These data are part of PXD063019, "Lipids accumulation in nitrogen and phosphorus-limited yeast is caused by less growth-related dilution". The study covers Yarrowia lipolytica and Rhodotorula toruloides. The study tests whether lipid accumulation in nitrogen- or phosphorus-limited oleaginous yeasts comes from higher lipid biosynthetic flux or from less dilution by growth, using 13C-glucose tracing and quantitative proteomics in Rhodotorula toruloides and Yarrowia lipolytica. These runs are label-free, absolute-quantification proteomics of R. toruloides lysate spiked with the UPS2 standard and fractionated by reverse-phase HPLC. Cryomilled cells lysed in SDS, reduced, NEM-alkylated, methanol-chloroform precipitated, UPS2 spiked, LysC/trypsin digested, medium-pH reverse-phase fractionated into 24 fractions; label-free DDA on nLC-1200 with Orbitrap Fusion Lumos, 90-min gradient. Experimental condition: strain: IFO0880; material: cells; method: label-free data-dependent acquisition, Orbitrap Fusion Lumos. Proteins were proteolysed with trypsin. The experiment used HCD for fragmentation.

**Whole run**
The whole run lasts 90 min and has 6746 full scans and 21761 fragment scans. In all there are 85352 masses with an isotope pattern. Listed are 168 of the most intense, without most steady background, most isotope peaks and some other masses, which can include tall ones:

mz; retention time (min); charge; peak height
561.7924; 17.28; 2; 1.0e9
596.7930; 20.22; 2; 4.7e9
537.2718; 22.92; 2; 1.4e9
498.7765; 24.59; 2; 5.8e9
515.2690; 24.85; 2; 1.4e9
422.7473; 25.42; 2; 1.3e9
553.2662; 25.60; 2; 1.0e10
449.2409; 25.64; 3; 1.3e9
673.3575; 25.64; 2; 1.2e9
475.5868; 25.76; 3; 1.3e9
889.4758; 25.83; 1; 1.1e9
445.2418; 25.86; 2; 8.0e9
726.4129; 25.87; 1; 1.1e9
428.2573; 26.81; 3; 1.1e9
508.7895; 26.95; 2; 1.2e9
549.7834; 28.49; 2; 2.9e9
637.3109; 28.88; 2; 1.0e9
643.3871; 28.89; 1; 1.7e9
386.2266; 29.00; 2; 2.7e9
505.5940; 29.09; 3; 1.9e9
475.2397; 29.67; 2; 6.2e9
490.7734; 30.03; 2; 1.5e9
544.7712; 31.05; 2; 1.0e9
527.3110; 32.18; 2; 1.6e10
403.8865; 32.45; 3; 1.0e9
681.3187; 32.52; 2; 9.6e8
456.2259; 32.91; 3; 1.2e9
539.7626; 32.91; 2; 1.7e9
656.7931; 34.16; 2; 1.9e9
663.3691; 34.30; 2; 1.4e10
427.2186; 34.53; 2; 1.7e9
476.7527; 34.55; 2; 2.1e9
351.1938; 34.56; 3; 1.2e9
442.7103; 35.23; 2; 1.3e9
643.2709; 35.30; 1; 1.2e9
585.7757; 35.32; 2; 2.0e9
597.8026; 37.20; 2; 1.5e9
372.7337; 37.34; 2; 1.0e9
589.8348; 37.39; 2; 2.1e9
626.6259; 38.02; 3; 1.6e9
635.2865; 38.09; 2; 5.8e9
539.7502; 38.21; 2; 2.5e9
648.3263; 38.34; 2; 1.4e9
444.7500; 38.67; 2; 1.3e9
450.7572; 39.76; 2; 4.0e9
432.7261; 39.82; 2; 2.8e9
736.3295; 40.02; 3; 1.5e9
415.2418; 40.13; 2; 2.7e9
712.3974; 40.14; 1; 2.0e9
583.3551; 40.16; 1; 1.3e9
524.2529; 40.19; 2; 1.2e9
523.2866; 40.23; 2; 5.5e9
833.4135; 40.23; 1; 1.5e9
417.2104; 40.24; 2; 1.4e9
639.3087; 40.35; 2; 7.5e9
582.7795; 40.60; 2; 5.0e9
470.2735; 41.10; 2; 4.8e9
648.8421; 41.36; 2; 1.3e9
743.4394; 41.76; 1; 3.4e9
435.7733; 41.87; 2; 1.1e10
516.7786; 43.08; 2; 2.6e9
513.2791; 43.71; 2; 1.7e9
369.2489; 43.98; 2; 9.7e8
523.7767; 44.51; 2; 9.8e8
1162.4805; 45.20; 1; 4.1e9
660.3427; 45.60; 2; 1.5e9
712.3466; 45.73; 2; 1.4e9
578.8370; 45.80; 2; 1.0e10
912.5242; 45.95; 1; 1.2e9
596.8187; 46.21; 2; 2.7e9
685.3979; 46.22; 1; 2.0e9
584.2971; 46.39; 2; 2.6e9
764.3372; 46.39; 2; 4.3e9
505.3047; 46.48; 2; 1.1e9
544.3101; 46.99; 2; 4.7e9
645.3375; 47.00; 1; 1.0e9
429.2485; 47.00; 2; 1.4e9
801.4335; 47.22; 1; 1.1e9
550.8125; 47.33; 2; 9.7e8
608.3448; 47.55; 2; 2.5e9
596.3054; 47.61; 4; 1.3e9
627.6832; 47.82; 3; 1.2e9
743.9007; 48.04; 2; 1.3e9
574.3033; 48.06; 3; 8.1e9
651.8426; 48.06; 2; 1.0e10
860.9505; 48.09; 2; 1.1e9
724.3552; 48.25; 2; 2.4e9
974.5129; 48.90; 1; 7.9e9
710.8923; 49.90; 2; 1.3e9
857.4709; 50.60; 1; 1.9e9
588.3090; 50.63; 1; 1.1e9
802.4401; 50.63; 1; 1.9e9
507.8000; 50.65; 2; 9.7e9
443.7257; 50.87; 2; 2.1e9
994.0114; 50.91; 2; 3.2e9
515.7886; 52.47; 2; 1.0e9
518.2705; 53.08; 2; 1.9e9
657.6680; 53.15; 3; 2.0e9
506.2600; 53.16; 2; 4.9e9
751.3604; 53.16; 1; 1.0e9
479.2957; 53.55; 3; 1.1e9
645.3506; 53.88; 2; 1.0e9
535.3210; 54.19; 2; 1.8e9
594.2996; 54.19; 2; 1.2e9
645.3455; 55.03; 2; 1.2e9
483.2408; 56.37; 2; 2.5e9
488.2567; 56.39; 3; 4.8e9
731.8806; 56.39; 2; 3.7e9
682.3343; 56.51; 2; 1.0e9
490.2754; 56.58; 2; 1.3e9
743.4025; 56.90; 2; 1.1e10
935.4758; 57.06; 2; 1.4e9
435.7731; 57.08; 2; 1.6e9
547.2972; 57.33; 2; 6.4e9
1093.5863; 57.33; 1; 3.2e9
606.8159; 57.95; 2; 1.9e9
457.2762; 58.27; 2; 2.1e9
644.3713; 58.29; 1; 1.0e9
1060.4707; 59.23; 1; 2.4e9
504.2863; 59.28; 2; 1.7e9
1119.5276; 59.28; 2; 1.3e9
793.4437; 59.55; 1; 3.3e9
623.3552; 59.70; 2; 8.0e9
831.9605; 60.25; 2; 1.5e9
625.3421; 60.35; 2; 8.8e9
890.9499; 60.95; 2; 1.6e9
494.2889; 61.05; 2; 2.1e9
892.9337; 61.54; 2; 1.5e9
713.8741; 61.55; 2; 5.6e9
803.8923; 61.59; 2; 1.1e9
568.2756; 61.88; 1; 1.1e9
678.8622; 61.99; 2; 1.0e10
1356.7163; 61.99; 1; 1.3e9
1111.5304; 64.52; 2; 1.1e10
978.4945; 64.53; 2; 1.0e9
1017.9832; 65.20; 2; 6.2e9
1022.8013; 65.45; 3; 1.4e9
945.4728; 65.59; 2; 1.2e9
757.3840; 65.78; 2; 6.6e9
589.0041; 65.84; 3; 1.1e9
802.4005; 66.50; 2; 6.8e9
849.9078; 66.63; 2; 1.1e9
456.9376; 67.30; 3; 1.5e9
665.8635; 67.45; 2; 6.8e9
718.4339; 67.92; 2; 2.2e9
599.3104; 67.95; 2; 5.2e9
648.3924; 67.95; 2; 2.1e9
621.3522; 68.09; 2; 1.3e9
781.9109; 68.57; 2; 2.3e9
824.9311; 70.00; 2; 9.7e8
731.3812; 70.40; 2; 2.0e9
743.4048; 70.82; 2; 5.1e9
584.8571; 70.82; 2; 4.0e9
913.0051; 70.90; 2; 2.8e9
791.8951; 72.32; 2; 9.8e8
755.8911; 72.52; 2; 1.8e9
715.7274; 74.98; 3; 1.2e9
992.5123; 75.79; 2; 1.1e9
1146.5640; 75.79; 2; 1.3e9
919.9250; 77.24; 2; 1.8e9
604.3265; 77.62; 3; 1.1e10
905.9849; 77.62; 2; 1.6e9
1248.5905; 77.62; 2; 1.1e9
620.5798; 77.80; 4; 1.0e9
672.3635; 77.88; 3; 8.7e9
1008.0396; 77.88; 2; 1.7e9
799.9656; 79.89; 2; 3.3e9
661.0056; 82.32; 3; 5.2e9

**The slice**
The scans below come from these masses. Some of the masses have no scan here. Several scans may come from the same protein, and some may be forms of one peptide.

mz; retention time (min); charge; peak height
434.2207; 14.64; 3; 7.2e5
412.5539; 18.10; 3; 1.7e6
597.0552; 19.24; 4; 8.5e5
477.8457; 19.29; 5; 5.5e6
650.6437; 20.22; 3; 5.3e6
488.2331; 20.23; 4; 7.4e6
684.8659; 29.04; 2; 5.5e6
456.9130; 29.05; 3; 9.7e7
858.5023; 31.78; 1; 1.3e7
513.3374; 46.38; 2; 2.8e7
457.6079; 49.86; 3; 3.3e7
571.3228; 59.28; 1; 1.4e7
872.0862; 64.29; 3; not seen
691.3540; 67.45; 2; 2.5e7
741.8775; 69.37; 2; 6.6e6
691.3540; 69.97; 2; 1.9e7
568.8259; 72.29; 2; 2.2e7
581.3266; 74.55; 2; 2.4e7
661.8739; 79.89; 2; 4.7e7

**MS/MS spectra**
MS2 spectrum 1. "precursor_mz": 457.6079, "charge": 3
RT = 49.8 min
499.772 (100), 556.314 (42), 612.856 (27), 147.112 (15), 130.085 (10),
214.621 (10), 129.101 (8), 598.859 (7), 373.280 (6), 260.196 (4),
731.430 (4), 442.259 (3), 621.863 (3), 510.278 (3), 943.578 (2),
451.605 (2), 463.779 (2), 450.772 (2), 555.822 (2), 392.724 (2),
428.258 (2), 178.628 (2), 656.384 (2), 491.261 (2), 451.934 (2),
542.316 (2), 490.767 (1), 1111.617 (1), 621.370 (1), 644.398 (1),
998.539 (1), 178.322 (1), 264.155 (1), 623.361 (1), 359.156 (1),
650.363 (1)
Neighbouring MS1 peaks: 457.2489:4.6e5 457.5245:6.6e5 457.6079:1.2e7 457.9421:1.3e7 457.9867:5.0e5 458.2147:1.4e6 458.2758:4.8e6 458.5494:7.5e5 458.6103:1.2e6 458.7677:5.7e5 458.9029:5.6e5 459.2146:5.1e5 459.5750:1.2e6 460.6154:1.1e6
Marked peaks: 147.112 = y1; 260.196 = y2; 373.280 = y3; 644.398 = y6; 731.430 = y7; 943.578 = y9; 214.621 = b3^2+; 264.155 = b4^2+; 392.724 = b7^2+; 442.259 = b8^2+; 998.539 = b9; 499.772 = b9^2+; 1111.617 = b10; 556.314 = b10^2+; 612.856 = b11^2+; 129.101 = y1-H2O; 130.085 = y1-NH3; 178.628 = y3-NH3^2+; 463.779 = y9-NH3^2+; 598.859 = y11-H2O^2+; 510.278 = b4-NH3; 623.361 = b5-NH3; 490.767 = b9-H2O^2+; 491.261 = b9-NH3^2+; 451.605 = p-H2O^3+; 451.934 = p-NH3^3+; 359.156 = internal SGVD
Proposed peptides: {"RRDVISGVDLLK": "99%"}

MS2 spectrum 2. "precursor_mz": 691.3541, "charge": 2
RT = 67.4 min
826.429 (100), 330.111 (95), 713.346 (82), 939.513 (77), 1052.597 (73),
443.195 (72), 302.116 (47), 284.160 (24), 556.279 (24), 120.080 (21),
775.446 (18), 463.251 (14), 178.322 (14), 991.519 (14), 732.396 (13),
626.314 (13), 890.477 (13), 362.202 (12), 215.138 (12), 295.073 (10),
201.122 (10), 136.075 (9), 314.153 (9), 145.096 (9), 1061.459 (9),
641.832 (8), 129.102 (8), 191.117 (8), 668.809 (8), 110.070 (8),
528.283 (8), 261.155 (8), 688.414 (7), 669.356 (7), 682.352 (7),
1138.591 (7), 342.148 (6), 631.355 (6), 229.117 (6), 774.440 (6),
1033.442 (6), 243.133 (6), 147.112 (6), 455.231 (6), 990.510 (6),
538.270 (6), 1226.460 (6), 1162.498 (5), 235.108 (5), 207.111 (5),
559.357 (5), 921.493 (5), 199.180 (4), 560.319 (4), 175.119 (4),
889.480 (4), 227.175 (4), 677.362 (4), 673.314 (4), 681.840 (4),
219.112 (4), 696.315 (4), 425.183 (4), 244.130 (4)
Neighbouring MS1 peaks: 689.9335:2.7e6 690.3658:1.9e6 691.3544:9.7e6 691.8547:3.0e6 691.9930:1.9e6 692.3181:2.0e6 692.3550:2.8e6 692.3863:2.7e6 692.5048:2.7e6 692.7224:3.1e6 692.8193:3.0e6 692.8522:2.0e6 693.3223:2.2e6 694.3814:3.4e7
Marked peaks: 147.112 = y1; 261.155 = y2; 362.202 = y3; 463.251 = y4; 626.314 = y5; 713.346 = y6; 826.429 = y7; 939.513 = y8; 1052.597 = y9; 330.111 = b2; 443.195 = b3; 556.279 = b4; 669.356 = b5; 129.102 = y1-H2O; 244.130 = y2-NH3; 696.315 = y6-NH3; 425.183 = b3-H2O; 538.270 = b4-H2O; 302.116 = a2; 528.283 = a4; 682.352 = p-H2O^2+; 199.180 = internal LL-CO; 201.122 = internal IS; 227.175 = internal LL; 314.153 = internal C(nem)L-CO; 342.148 = internal C(nem)L; 455.231 = internal C(nem)LL; 136.075 = imm. Y
Proposed peptides: {"TC(nem)LLISYTTNK": "99%"}

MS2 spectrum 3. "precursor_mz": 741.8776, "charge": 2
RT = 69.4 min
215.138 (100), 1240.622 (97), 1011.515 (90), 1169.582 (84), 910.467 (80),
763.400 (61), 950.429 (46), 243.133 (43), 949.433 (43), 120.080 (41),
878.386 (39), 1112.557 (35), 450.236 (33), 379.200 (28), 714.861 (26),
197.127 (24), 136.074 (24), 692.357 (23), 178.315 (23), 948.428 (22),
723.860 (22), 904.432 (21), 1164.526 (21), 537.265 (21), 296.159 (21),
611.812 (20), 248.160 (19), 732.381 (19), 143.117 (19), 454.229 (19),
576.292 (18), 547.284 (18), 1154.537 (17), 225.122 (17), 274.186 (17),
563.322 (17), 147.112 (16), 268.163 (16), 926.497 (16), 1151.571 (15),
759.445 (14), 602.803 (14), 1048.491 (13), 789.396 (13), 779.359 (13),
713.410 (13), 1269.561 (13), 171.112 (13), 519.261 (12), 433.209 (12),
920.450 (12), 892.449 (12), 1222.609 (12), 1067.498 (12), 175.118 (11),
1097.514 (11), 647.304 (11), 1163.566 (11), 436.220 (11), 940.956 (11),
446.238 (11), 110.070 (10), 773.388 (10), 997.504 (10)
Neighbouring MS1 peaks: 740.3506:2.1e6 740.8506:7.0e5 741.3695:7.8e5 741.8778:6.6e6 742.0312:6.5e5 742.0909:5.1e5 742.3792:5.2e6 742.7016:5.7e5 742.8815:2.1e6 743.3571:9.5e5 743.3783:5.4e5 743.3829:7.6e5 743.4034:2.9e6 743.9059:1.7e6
Marked peaks: 147.112 = y1; 248.160 = y2; 379.200 = y3; 450.236 = y4; 563.322 = y5; 692.357 = y6; 763.400 = y7; 910.467 = y8; 1011.515 = y9; 1112.557 = y10; 1169.582 = y11; 1240.622 = y12; 243.133 = b2; 433.209 = y4-NH3; 892.449 = y8-H2O; 1151.571 = y11-H2O; 576.292 = y11-H2O^2+; 1222.609 = y12-H2O; 611.812 = y12-H2O^2+; 225.122 = b2-H2O; 296.159 = b3-H2O; 454.229 = b5-H2O; 773.388 = b8-H2O; 215.138 = a2; 120.080 = imm. F
Proposed peptides: {"ELAGTTFAEIAMTK": "99%"}

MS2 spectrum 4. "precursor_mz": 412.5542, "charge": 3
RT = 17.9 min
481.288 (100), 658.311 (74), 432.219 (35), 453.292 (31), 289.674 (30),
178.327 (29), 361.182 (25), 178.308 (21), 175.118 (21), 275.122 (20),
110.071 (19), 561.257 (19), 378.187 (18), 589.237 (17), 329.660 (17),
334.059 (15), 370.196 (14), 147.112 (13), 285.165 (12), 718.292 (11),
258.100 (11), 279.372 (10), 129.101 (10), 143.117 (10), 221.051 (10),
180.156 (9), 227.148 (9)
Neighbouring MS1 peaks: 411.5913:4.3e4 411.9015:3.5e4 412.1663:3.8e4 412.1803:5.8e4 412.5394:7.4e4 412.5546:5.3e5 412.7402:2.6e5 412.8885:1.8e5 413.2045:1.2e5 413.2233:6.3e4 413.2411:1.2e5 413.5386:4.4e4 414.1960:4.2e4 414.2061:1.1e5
Marked peaks: 175.118 = y1; 361.182 = y3; 432.219 = y4; 561.257 = y5; 658.311 = y6; 329.660 = y6^2+; 378.187 = y7^2+; 285.165 = b2; 481.288 = b4; 289.674 = b5^2+; 453.292 = a4
Proposed peptides: {"QRPVPPEAGER": "99%"}

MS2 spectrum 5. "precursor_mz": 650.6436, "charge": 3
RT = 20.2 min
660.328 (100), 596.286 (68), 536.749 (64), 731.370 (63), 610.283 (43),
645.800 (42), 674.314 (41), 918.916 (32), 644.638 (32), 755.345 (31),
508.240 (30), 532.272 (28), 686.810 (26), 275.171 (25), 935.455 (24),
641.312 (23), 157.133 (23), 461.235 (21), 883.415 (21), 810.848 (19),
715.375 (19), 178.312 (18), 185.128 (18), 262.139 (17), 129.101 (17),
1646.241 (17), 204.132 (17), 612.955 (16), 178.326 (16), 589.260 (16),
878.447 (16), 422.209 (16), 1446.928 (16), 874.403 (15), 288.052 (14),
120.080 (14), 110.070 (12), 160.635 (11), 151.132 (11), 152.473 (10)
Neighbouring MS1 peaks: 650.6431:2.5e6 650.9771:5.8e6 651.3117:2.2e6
Marked peaks: 204.132 = y2; 275.171 = y3; 461.235 = y5; 532.272 = y6; 660.328 = y8; 731.370 = y9; 878.447 = y10; 935.455 = y11; 686.810 = y15^2+; 755.345 = y16^2+; 883.415 = y18^2+; 918.916 = y19^2+; 185.128 = b2; 715.375 = b6; 422.209 = b7^2+; 508.240 = b9^2+; 536.749 = b10^2+; 610.283 = b11^2+; 645.800 = b12^2+; 674.314 = b13^2+; 129.101 = y1-H2O; 810.848 = y17-NH3^2+; 874.403 = y18-H2O^2+; 157.133 = a2; 644.638 = p-H2O^3+; 110.070 = imm. H; 120.080 = imm. F
Proposed peptides: {"LAQQHHQGN(deam)GFAGAAGEAGK": "85%", "LAQQHHQ(deam)GNGFAGAAGEAGK": "5%"}
Positional isomers that this scan does not fully resolve.

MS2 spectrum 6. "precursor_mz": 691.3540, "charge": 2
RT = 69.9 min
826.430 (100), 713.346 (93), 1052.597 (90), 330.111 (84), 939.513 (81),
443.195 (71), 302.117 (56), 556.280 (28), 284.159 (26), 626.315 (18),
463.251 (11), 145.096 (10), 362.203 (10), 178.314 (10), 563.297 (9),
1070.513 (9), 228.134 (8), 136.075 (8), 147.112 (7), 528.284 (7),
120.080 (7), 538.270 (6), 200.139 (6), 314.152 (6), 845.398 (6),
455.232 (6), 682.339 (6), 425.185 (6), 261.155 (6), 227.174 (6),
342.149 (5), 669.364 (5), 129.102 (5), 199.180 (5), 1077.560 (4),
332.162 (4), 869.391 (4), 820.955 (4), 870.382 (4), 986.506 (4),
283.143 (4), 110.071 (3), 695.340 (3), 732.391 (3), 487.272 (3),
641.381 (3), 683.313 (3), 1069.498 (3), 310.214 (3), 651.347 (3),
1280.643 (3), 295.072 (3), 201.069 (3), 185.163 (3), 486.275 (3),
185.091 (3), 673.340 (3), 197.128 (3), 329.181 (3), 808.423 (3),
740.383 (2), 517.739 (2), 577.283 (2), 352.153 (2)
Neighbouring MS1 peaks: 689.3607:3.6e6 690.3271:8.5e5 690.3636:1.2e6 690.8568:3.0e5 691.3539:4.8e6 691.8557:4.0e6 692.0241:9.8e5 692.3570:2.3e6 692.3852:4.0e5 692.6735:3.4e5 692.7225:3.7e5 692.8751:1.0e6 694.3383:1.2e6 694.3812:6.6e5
Same precursor as scan 2, but 3 min later. Shared peaks include that scan's y2, y3, y4, y5, y6, y7, y8 and y9.
Marked peaks: 147.112 = y1; 261.155 = y2; 362.203 = y3; 463.251 = y4; 626.315 = y5; 713.346 = y6; 826.430 = y7; 939.513 = y8; 1052.597 = y9; 1280.643 = y10; 330.111 = b2; 443.195 = b3; 556.280 = b4; 669.364 = b5; 129.102 = y1-H2O; 695.340 = y6-H2O; 808.423 = y7-H2O; 425.185 = b3-H2O; 538.270 = b4-H2O; 651.347 = b5-H2O; 302.117 = a2; 528.284 = a4; 199.180 = internal LL-CO; 227.174 = internal LL; 314.152 = internal C(nem)L-CO; 342.149 = internal C(nem)L; 352.153 = internal SYT; 455.232 = internal C(nem)LL; 136.075 = imm. Y
Proposed peptides: {"TC(nem)LLISYTTNK": "99%"}

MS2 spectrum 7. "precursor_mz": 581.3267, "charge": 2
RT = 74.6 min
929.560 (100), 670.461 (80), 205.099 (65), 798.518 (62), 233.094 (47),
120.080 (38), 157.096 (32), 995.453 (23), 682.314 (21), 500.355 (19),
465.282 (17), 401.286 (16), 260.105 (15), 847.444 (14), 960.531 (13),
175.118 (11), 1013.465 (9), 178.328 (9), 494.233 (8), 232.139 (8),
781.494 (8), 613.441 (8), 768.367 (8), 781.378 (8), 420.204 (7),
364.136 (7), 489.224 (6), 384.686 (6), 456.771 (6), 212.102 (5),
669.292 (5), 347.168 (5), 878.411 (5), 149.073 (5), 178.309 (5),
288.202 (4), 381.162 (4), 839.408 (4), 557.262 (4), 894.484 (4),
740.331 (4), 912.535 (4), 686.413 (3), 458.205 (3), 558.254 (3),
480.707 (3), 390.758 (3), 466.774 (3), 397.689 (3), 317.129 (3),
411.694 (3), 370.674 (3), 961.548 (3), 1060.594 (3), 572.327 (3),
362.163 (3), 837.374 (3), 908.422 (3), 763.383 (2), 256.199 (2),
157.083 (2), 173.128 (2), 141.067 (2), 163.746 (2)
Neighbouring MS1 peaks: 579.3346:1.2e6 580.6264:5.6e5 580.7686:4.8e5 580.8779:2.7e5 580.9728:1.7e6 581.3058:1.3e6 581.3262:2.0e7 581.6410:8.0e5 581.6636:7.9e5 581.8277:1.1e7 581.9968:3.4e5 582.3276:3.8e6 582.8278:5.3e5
Marked peaks: 175.118 = y1; 288.202 = y2; 401.286 = y3; 500.355 = y4; 613.441 = y5; 670.461 = y6; 798.518 = y7; 929.560 = y8; 465.282 = y8^2+; 1060.594 = y9; 233.094 = b2; 364.136 = b3; 781.494 = y7-NH3; 912.535 = y8-NH3; 456.771 = y8-NH3^2+; 205.099 = a2; 572.327 = p-H2O^2+; 260.105 = internal MQ; 317.129 = internal MQG
Proposed peptides: {"TMMQGLVLLR": "99%"}

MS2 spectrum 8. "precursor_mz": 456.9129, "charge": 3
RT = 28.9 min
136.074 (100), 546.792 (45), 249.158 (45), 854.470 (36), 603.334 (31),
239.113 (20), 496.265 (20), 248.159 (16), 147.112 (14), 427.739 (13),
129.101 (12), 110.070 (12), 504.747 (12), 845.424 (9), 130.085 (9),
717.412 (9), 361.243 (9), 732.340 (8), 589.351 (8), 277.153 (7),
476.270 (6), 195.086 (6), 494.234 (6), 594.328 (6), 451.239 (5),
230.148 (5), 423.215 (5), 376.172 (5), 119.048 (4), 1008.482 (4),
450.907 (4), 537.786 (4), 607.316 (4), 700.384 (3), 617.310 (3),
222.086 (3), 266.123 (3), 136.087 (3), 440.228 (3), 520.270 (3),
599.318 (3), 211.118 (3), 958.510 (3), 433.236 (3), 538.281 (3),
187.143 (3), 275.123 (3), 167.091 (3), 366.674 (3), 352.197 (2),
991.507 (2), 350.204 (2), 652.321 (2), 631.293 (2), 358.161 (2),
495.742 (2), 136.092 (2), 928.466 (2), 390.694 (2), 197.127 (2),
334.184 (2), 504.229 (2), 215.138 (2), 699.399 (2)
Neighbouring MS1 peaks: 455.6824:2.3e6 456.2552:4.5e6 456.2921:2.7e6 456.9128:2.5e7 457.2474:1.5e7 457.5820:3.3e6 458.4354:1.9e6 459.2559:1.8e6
Marked peaks: 147.112 = y1; 248.159 = y2; 361.243 = y3; 476.270 = y4; 589.351 = y5; 717.412 = y6; 854.470 = y7; 427.739 = y7^2+; 496.265 = y8^2+; 546.792 = y9^2+; 603.334 = y10^2+; 277.153 = b2; 652.321 = b5; 390.694 = b6^2+; 1008.482 = b8; 504.747 = b8^2+; 129.101 = y1-H2O; 130.085 = y1-NH3; 230.148 = y2-H2O; 699.399 = y6-H2O; 700.384 = y6-NH3; 537.786 = y9-H2O^2+; 538.281 = y9-NH3^2+; 594.328 = y10-H2O^2+; 495.742 = b8-H2O^2+; 249.158 = a2; 350.204 = a3; 450.907 = p-H2O^3+; 451.239 = p-NH3^3+; 187.143 = internal LT-CO; 197.127 = internal LT-H2O; 211.118 = internal TH-CO; 215.138 = internal LT; 239.113 = internal TH; 266.123 = internal HQ; 275.123 = internal HH; 334.184 = internal LTH-H2O; 352.197 = internal LTH; 358.161 = internal THH-H2O; 376.172 = internal THH; 494.234 = internal HQLD; 504.229 = internal THHQ; 110.070 = imm. H; 136.074 = imm. Y
Proposed peptides: {"YLTHHQLDITK": "99%"}

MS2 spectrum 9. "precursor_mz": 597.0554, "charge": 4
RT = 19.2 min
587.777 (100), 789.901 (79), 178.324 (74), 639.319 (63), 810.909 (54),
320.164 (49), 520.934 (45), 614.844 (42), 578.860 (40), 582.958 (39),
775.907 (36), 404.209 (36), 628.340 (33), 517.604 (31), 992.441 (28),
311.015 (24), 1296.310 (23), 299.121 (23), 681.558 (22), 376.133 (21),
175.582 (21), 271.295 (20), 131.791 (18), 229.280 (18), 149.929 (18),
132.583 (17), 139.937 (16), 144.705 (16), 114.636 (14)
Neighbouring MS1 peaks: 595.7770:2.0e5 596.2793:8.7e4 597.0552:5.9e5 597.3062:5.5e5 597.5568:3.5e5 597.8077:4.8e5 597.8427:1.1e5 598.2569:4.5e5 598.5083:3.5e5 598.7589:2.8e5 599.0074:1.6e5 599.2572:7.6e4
Marked peaks: 639.319 = y5; 320.164 = y5^2+; 404.209 = y7^2+; 810.909 = y15^2+; 628.340 = b6; 789.901 = b15^2+
Proposed peptides: {"RELTGAHPSRPSTSTPAPTEHR": "60%", "something unlisted": "40%"}

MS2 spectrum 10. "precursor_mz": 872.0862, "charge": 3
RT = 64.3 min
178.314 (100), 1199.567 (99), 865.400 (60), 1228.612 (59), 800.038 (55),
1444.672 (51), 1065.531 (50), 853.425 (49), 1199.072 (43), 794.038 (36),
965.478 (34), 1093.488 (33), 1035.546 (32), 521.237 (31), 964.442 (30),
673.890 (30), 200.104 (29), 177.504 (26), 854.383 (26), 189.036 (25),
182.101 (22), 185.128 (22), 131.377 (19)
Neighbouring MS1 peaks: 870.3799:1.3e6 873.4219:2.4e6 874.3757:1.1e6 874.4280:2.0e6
Marked peaks: none made
Proposed peptides: no confident match

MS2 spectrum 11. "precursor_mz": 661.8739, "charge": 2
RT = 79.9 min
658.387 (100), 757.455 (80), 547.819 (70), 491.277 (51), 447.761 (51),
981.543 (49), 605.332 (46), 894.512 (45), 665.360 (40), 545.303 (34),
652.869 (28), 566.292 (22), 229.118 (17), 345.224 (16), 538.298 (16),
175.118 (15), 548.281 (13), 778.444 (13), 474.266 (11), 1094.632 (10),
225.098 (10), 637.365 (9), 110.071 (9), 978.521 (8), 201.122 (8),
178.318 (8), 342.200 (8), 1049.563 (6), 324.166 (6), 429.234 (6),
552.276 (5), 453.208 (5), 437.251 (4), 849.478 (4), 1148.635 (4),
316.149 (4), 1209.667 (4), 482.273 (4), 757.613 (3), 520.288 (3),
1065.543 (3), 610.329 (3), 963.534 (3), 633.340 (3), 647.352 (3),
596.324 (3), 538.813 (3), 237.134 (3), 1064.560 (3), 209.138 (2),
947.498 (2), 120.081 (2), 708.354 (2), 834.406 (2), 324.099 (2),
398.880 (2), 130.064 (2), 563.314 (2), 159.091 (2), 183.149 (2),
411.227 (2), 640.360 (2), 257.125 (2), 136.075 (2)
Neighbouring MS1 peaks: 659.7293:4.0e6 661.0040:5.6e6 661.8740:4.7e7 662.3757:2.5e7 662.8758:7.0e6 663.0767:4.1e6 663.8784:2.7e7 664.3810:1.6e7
Marked peaks: 175.118 = y1; 345.224 = y3; 474.266 = y4; 545.303 = y5; 658.387 = y6; 757.455 = y7; 894.512 = y8; 447.761 = y8^2+; 981.543 = y9; 491.277 = y9^2+; 1094.632 = y10; 547.819 = y10^2+; 1209.667 = y11; 605.332 = y11^2+; 229.118 = b2; 342.200 = b3; 429.234 = b4; 566.292 = b5; 665.360 = b6; 778.444 = b7; 849.478 = b8; 978.521 = b9; 1049.563 = b10; 1148.635 = b11; 963.534 = y9-H2O; 482.273 = y9-H2O^2+; 538.813 = y10-H2O^2+; 596.324 = y11-H2O^2+; 411.227 = b4-H2O; 548.281 = b5-H2O; 647.352 = b6-H2O; 201.122 = a2; 538.298 = a5; 637.365 = a6; 652.869 = p-H2O^2+; 209.138 = internal HV-CO; 225.098 = internal SH; 237.134 = internal HV; 316.149 = internal DIS; 324.166 = internal SHV; 437.251 = internal ISHV; 453.208 = internal DISH; 110.071 = imm. H
Proposed peptides: {"IDISHVLAEAVR": "99%"}

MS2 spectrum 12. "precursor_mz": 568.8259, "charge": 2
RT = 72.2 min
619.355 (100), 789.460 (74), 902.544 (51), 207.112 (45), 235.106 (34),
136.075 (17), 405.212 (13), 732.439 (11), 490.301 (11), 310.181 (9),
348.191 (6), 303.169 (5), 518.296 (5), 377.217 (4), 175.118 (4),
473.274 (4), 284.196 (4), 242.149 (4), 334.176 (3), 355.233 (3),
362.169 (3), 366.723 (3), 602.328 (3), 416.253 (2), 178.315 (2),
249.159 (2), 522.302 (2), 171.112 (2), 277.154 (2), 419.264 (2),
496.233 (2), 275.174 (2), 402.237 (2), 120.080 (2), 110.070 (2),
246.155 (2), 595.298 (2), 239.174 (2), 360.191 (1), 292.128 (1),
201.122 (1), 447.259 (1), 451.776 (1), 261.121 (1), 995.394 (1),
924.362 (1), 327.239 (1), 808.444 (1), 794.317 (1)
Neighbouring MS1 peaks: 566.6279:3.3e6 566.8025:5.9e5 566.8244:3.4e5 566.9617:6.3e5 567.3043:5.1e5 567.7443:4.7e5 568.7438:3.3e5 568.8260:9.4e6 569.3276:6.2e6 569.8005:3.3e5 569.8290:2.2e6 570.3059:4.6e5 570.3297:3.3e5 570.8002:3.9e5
Marked peaks: 175.118 = y1; 246.155 = y2; 522.302 = y4; 619.355 = y5; 310.181 = y5^2+; 732.439 = y6; 366.723 = y6^2+; 789.460 = y7; 902.544 = y8; 451.776 = y8^2+; 235.106 = b2; 348.191 = b3; 405.212 = b4; 518.296 = b5; 602.328 = y5-NH3; 207.112 = a2; 377.217 = a4; 490.301 = a5; 171.112 = internal LG; 249.159 = internal YL-CO; 261.121 = internal PY; 277.154 = internal YL; 284.196 = internal LGL; 334.176 = internal YLG; 447.259 = internal YLGL; 136.075 = imm. Y
Proposed peptides: {"AYLGLPYLAR": "99%"}

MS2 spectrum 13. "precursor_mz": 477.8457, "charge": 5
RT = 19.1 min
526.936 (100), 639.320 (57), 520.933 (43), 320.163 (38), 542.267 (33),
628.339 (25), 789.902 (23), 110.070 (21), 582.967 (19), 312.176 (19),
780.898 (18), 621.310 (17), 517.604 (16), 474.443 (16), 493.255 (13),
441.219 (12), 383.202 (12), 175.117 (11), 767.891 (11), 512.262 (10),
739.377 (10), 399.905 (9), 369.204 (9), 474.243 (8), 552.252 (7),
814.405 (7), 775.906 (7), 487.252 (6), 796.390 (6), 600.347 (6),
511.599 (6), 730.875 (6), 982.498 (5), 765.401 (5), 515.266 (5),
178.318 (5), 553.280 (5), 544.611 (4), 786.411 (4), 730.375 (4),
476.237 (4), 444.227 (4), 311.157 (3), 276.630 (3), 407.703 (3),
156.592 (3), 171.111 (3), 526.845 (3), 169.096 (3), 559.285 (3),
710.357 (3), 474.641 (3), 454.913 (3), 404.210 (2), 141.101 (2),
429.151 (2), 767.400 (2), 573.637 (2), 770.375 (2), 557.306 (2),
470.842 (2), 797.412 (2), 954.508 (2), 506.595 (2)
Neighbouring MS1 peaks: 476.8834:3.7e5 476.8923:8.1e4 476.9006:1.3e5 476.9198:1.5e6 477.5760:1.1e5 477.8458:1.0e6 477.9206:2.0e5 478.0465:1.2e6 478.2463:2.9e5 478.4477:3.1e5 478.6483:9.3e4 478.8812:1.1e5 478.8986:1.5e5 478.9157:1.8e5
Marked peaks: 175.117 = y1; 312.176 = y2; 156.592 = y2^2+; 441.219 = y3; 542.267 = y4; 639.320 = y5; 320.163 = y5^2+; 710.357 = y6; 404.210 = y7^2+; 557.306 = b5; 628.339 = b6; 765.401 = b7; 383.202 = b7^2+; 369.204 = b10^3+; 739.377 = b14^2+; 493.255 = b14^3+; 789.902 = b15^2+; 526.936 = b15^3+; 559.285 = b16^3+; 582.967 = b17^3+; 621.310 = y5-H2O; 311.157 = y5-H2O^2+; 730.375 = b14-H2O^2+; 730.875 = b14-NH3^2+; 780.898 = b15-H2O^2+; 600.347 = a6; 474.243 = p-H2O^5+; 474.443 = p-NH3^5+; 141.101 = internal PA-CO; 169.096 = internal PA; 110.070 = imm. H; 474.641 = p-NH3^5+ isotope
Proposed peptides: {"RELTGAHPSRPSTSTPAPTEHR": "99%"}

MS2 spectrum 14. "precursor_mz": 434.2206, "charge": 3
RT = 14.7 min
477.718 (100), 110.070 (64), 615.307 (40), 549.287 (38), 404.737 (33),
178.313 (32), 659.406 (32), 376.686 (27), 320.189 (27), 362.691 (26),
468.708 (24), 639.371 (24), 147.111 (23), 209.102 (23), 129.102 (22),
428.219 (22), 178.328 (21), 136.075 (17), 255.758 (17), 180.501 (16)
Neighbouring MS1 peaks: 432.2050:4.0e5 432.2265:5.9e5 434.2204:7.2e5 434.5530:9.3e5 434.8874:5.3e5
Marked peaks: 147.111 = y1; 549.287 = y5; 615.307 = b5; 376.686 = b6^2+; 477.718 = b8^2+; 129.102 = y1-H2O; 468.708 = b8-H2O^2+; 428.219 = p-H2O^3+; 110.070 = imm. H
Proposed peptides: {"SRIEEHSDLSK": "90%"}

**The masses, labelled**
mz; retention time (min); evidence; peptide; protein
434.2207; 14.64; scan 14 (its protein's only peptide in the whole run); SRIEEHSDLSK; Rhodanese-like domain-containing protein (A0A2S9ZVR6) (rests on one peptide)
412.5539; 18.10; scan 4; QRPVPPEAGER; Cell division control protein 42 (A0A061BLP8)
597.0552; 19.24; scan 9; RELTGAHPSRPSTSTPAPTEHR (uncertain); Uncharacterized protein (A0A0K3C7S4), if the peptide is right
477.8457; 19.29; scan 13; RELTGAHPSRPSTSTPAPTEHR; Uncharacterized protein (A0A0K3C7S4)
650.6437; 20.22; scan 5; LAQQHHQGN(deam)GFAGAAGEAGK (site uncertain); Uncharacterized protein (A0A0K3C7S4)
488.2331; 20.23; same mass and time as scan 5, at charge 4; LAQQHHQGN(deam)GFAGAAGEAGK (site uncertain); Uncharacterized protein (A0A0K3C7S4)
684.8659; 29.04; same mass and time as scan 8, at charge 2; YLTHHQLDITK; SDA1-domain containing protein (A0A0K3CDL8)
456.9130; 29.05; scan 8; YLTHHQLDITK; SDA1-domain containing protein (A0A0K3CDL8)
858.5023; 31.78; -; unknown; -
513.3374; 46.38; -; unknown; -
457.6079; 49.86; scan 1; RRDVISGVDLLK; SDA1-domain containing protein (A0A0K3CDL8)
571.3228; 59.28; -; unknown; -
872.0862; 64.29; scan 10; unknown; -
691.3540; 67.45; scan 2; TC(nem)LLISYTTNK; Cell division control protein 42 (A0A061BLP8)
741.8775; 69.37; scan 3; ELAGTTFAEIAMTK; SDA1-domain containing protein (A0A0K3CDL8)
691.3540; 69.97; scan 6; TC(nem)LLISYTTNK; Cell division control protein 42 (A0A061BLP8)
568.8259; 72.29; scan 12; AYLGLPYLAR; Uncharacterized protein (A0A0K3C7S4)
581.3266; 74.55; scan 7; TMMQGLVLLR; SDA1-domain containing protein (A0A0K3CDL8)
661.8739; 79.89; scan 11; IDISHVLAEAVR; ribose-phosphate diphosphokinase (A0A061BFP0)

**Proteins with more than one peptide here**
- Scans 1, 3, 7 and 8: 4 peptides of SDA1-domain containing protein (FGENESH: predicted gene_5.414, A0A0K3CDL8). These scans cover residues 163-184, 442-452 and 783-796 of its 949 residues.
- Scans 2, 4 and 6: 2 peptides of Cell division control protein 42 (FGENESH: predicted gene_7.353, A0A061BLP8). These scans cover residues 17-27 and 134-144 of its 191 residues.
- Scans 5, 12 and 13: 3 peptides of Uncharacterized protein (FGENESH: predicted gene_1.396, A0A0K3C7S4). These scans cover residues 7-28, 149-168 and 376-385 of its 694 residues. Scan 9 may belong here too.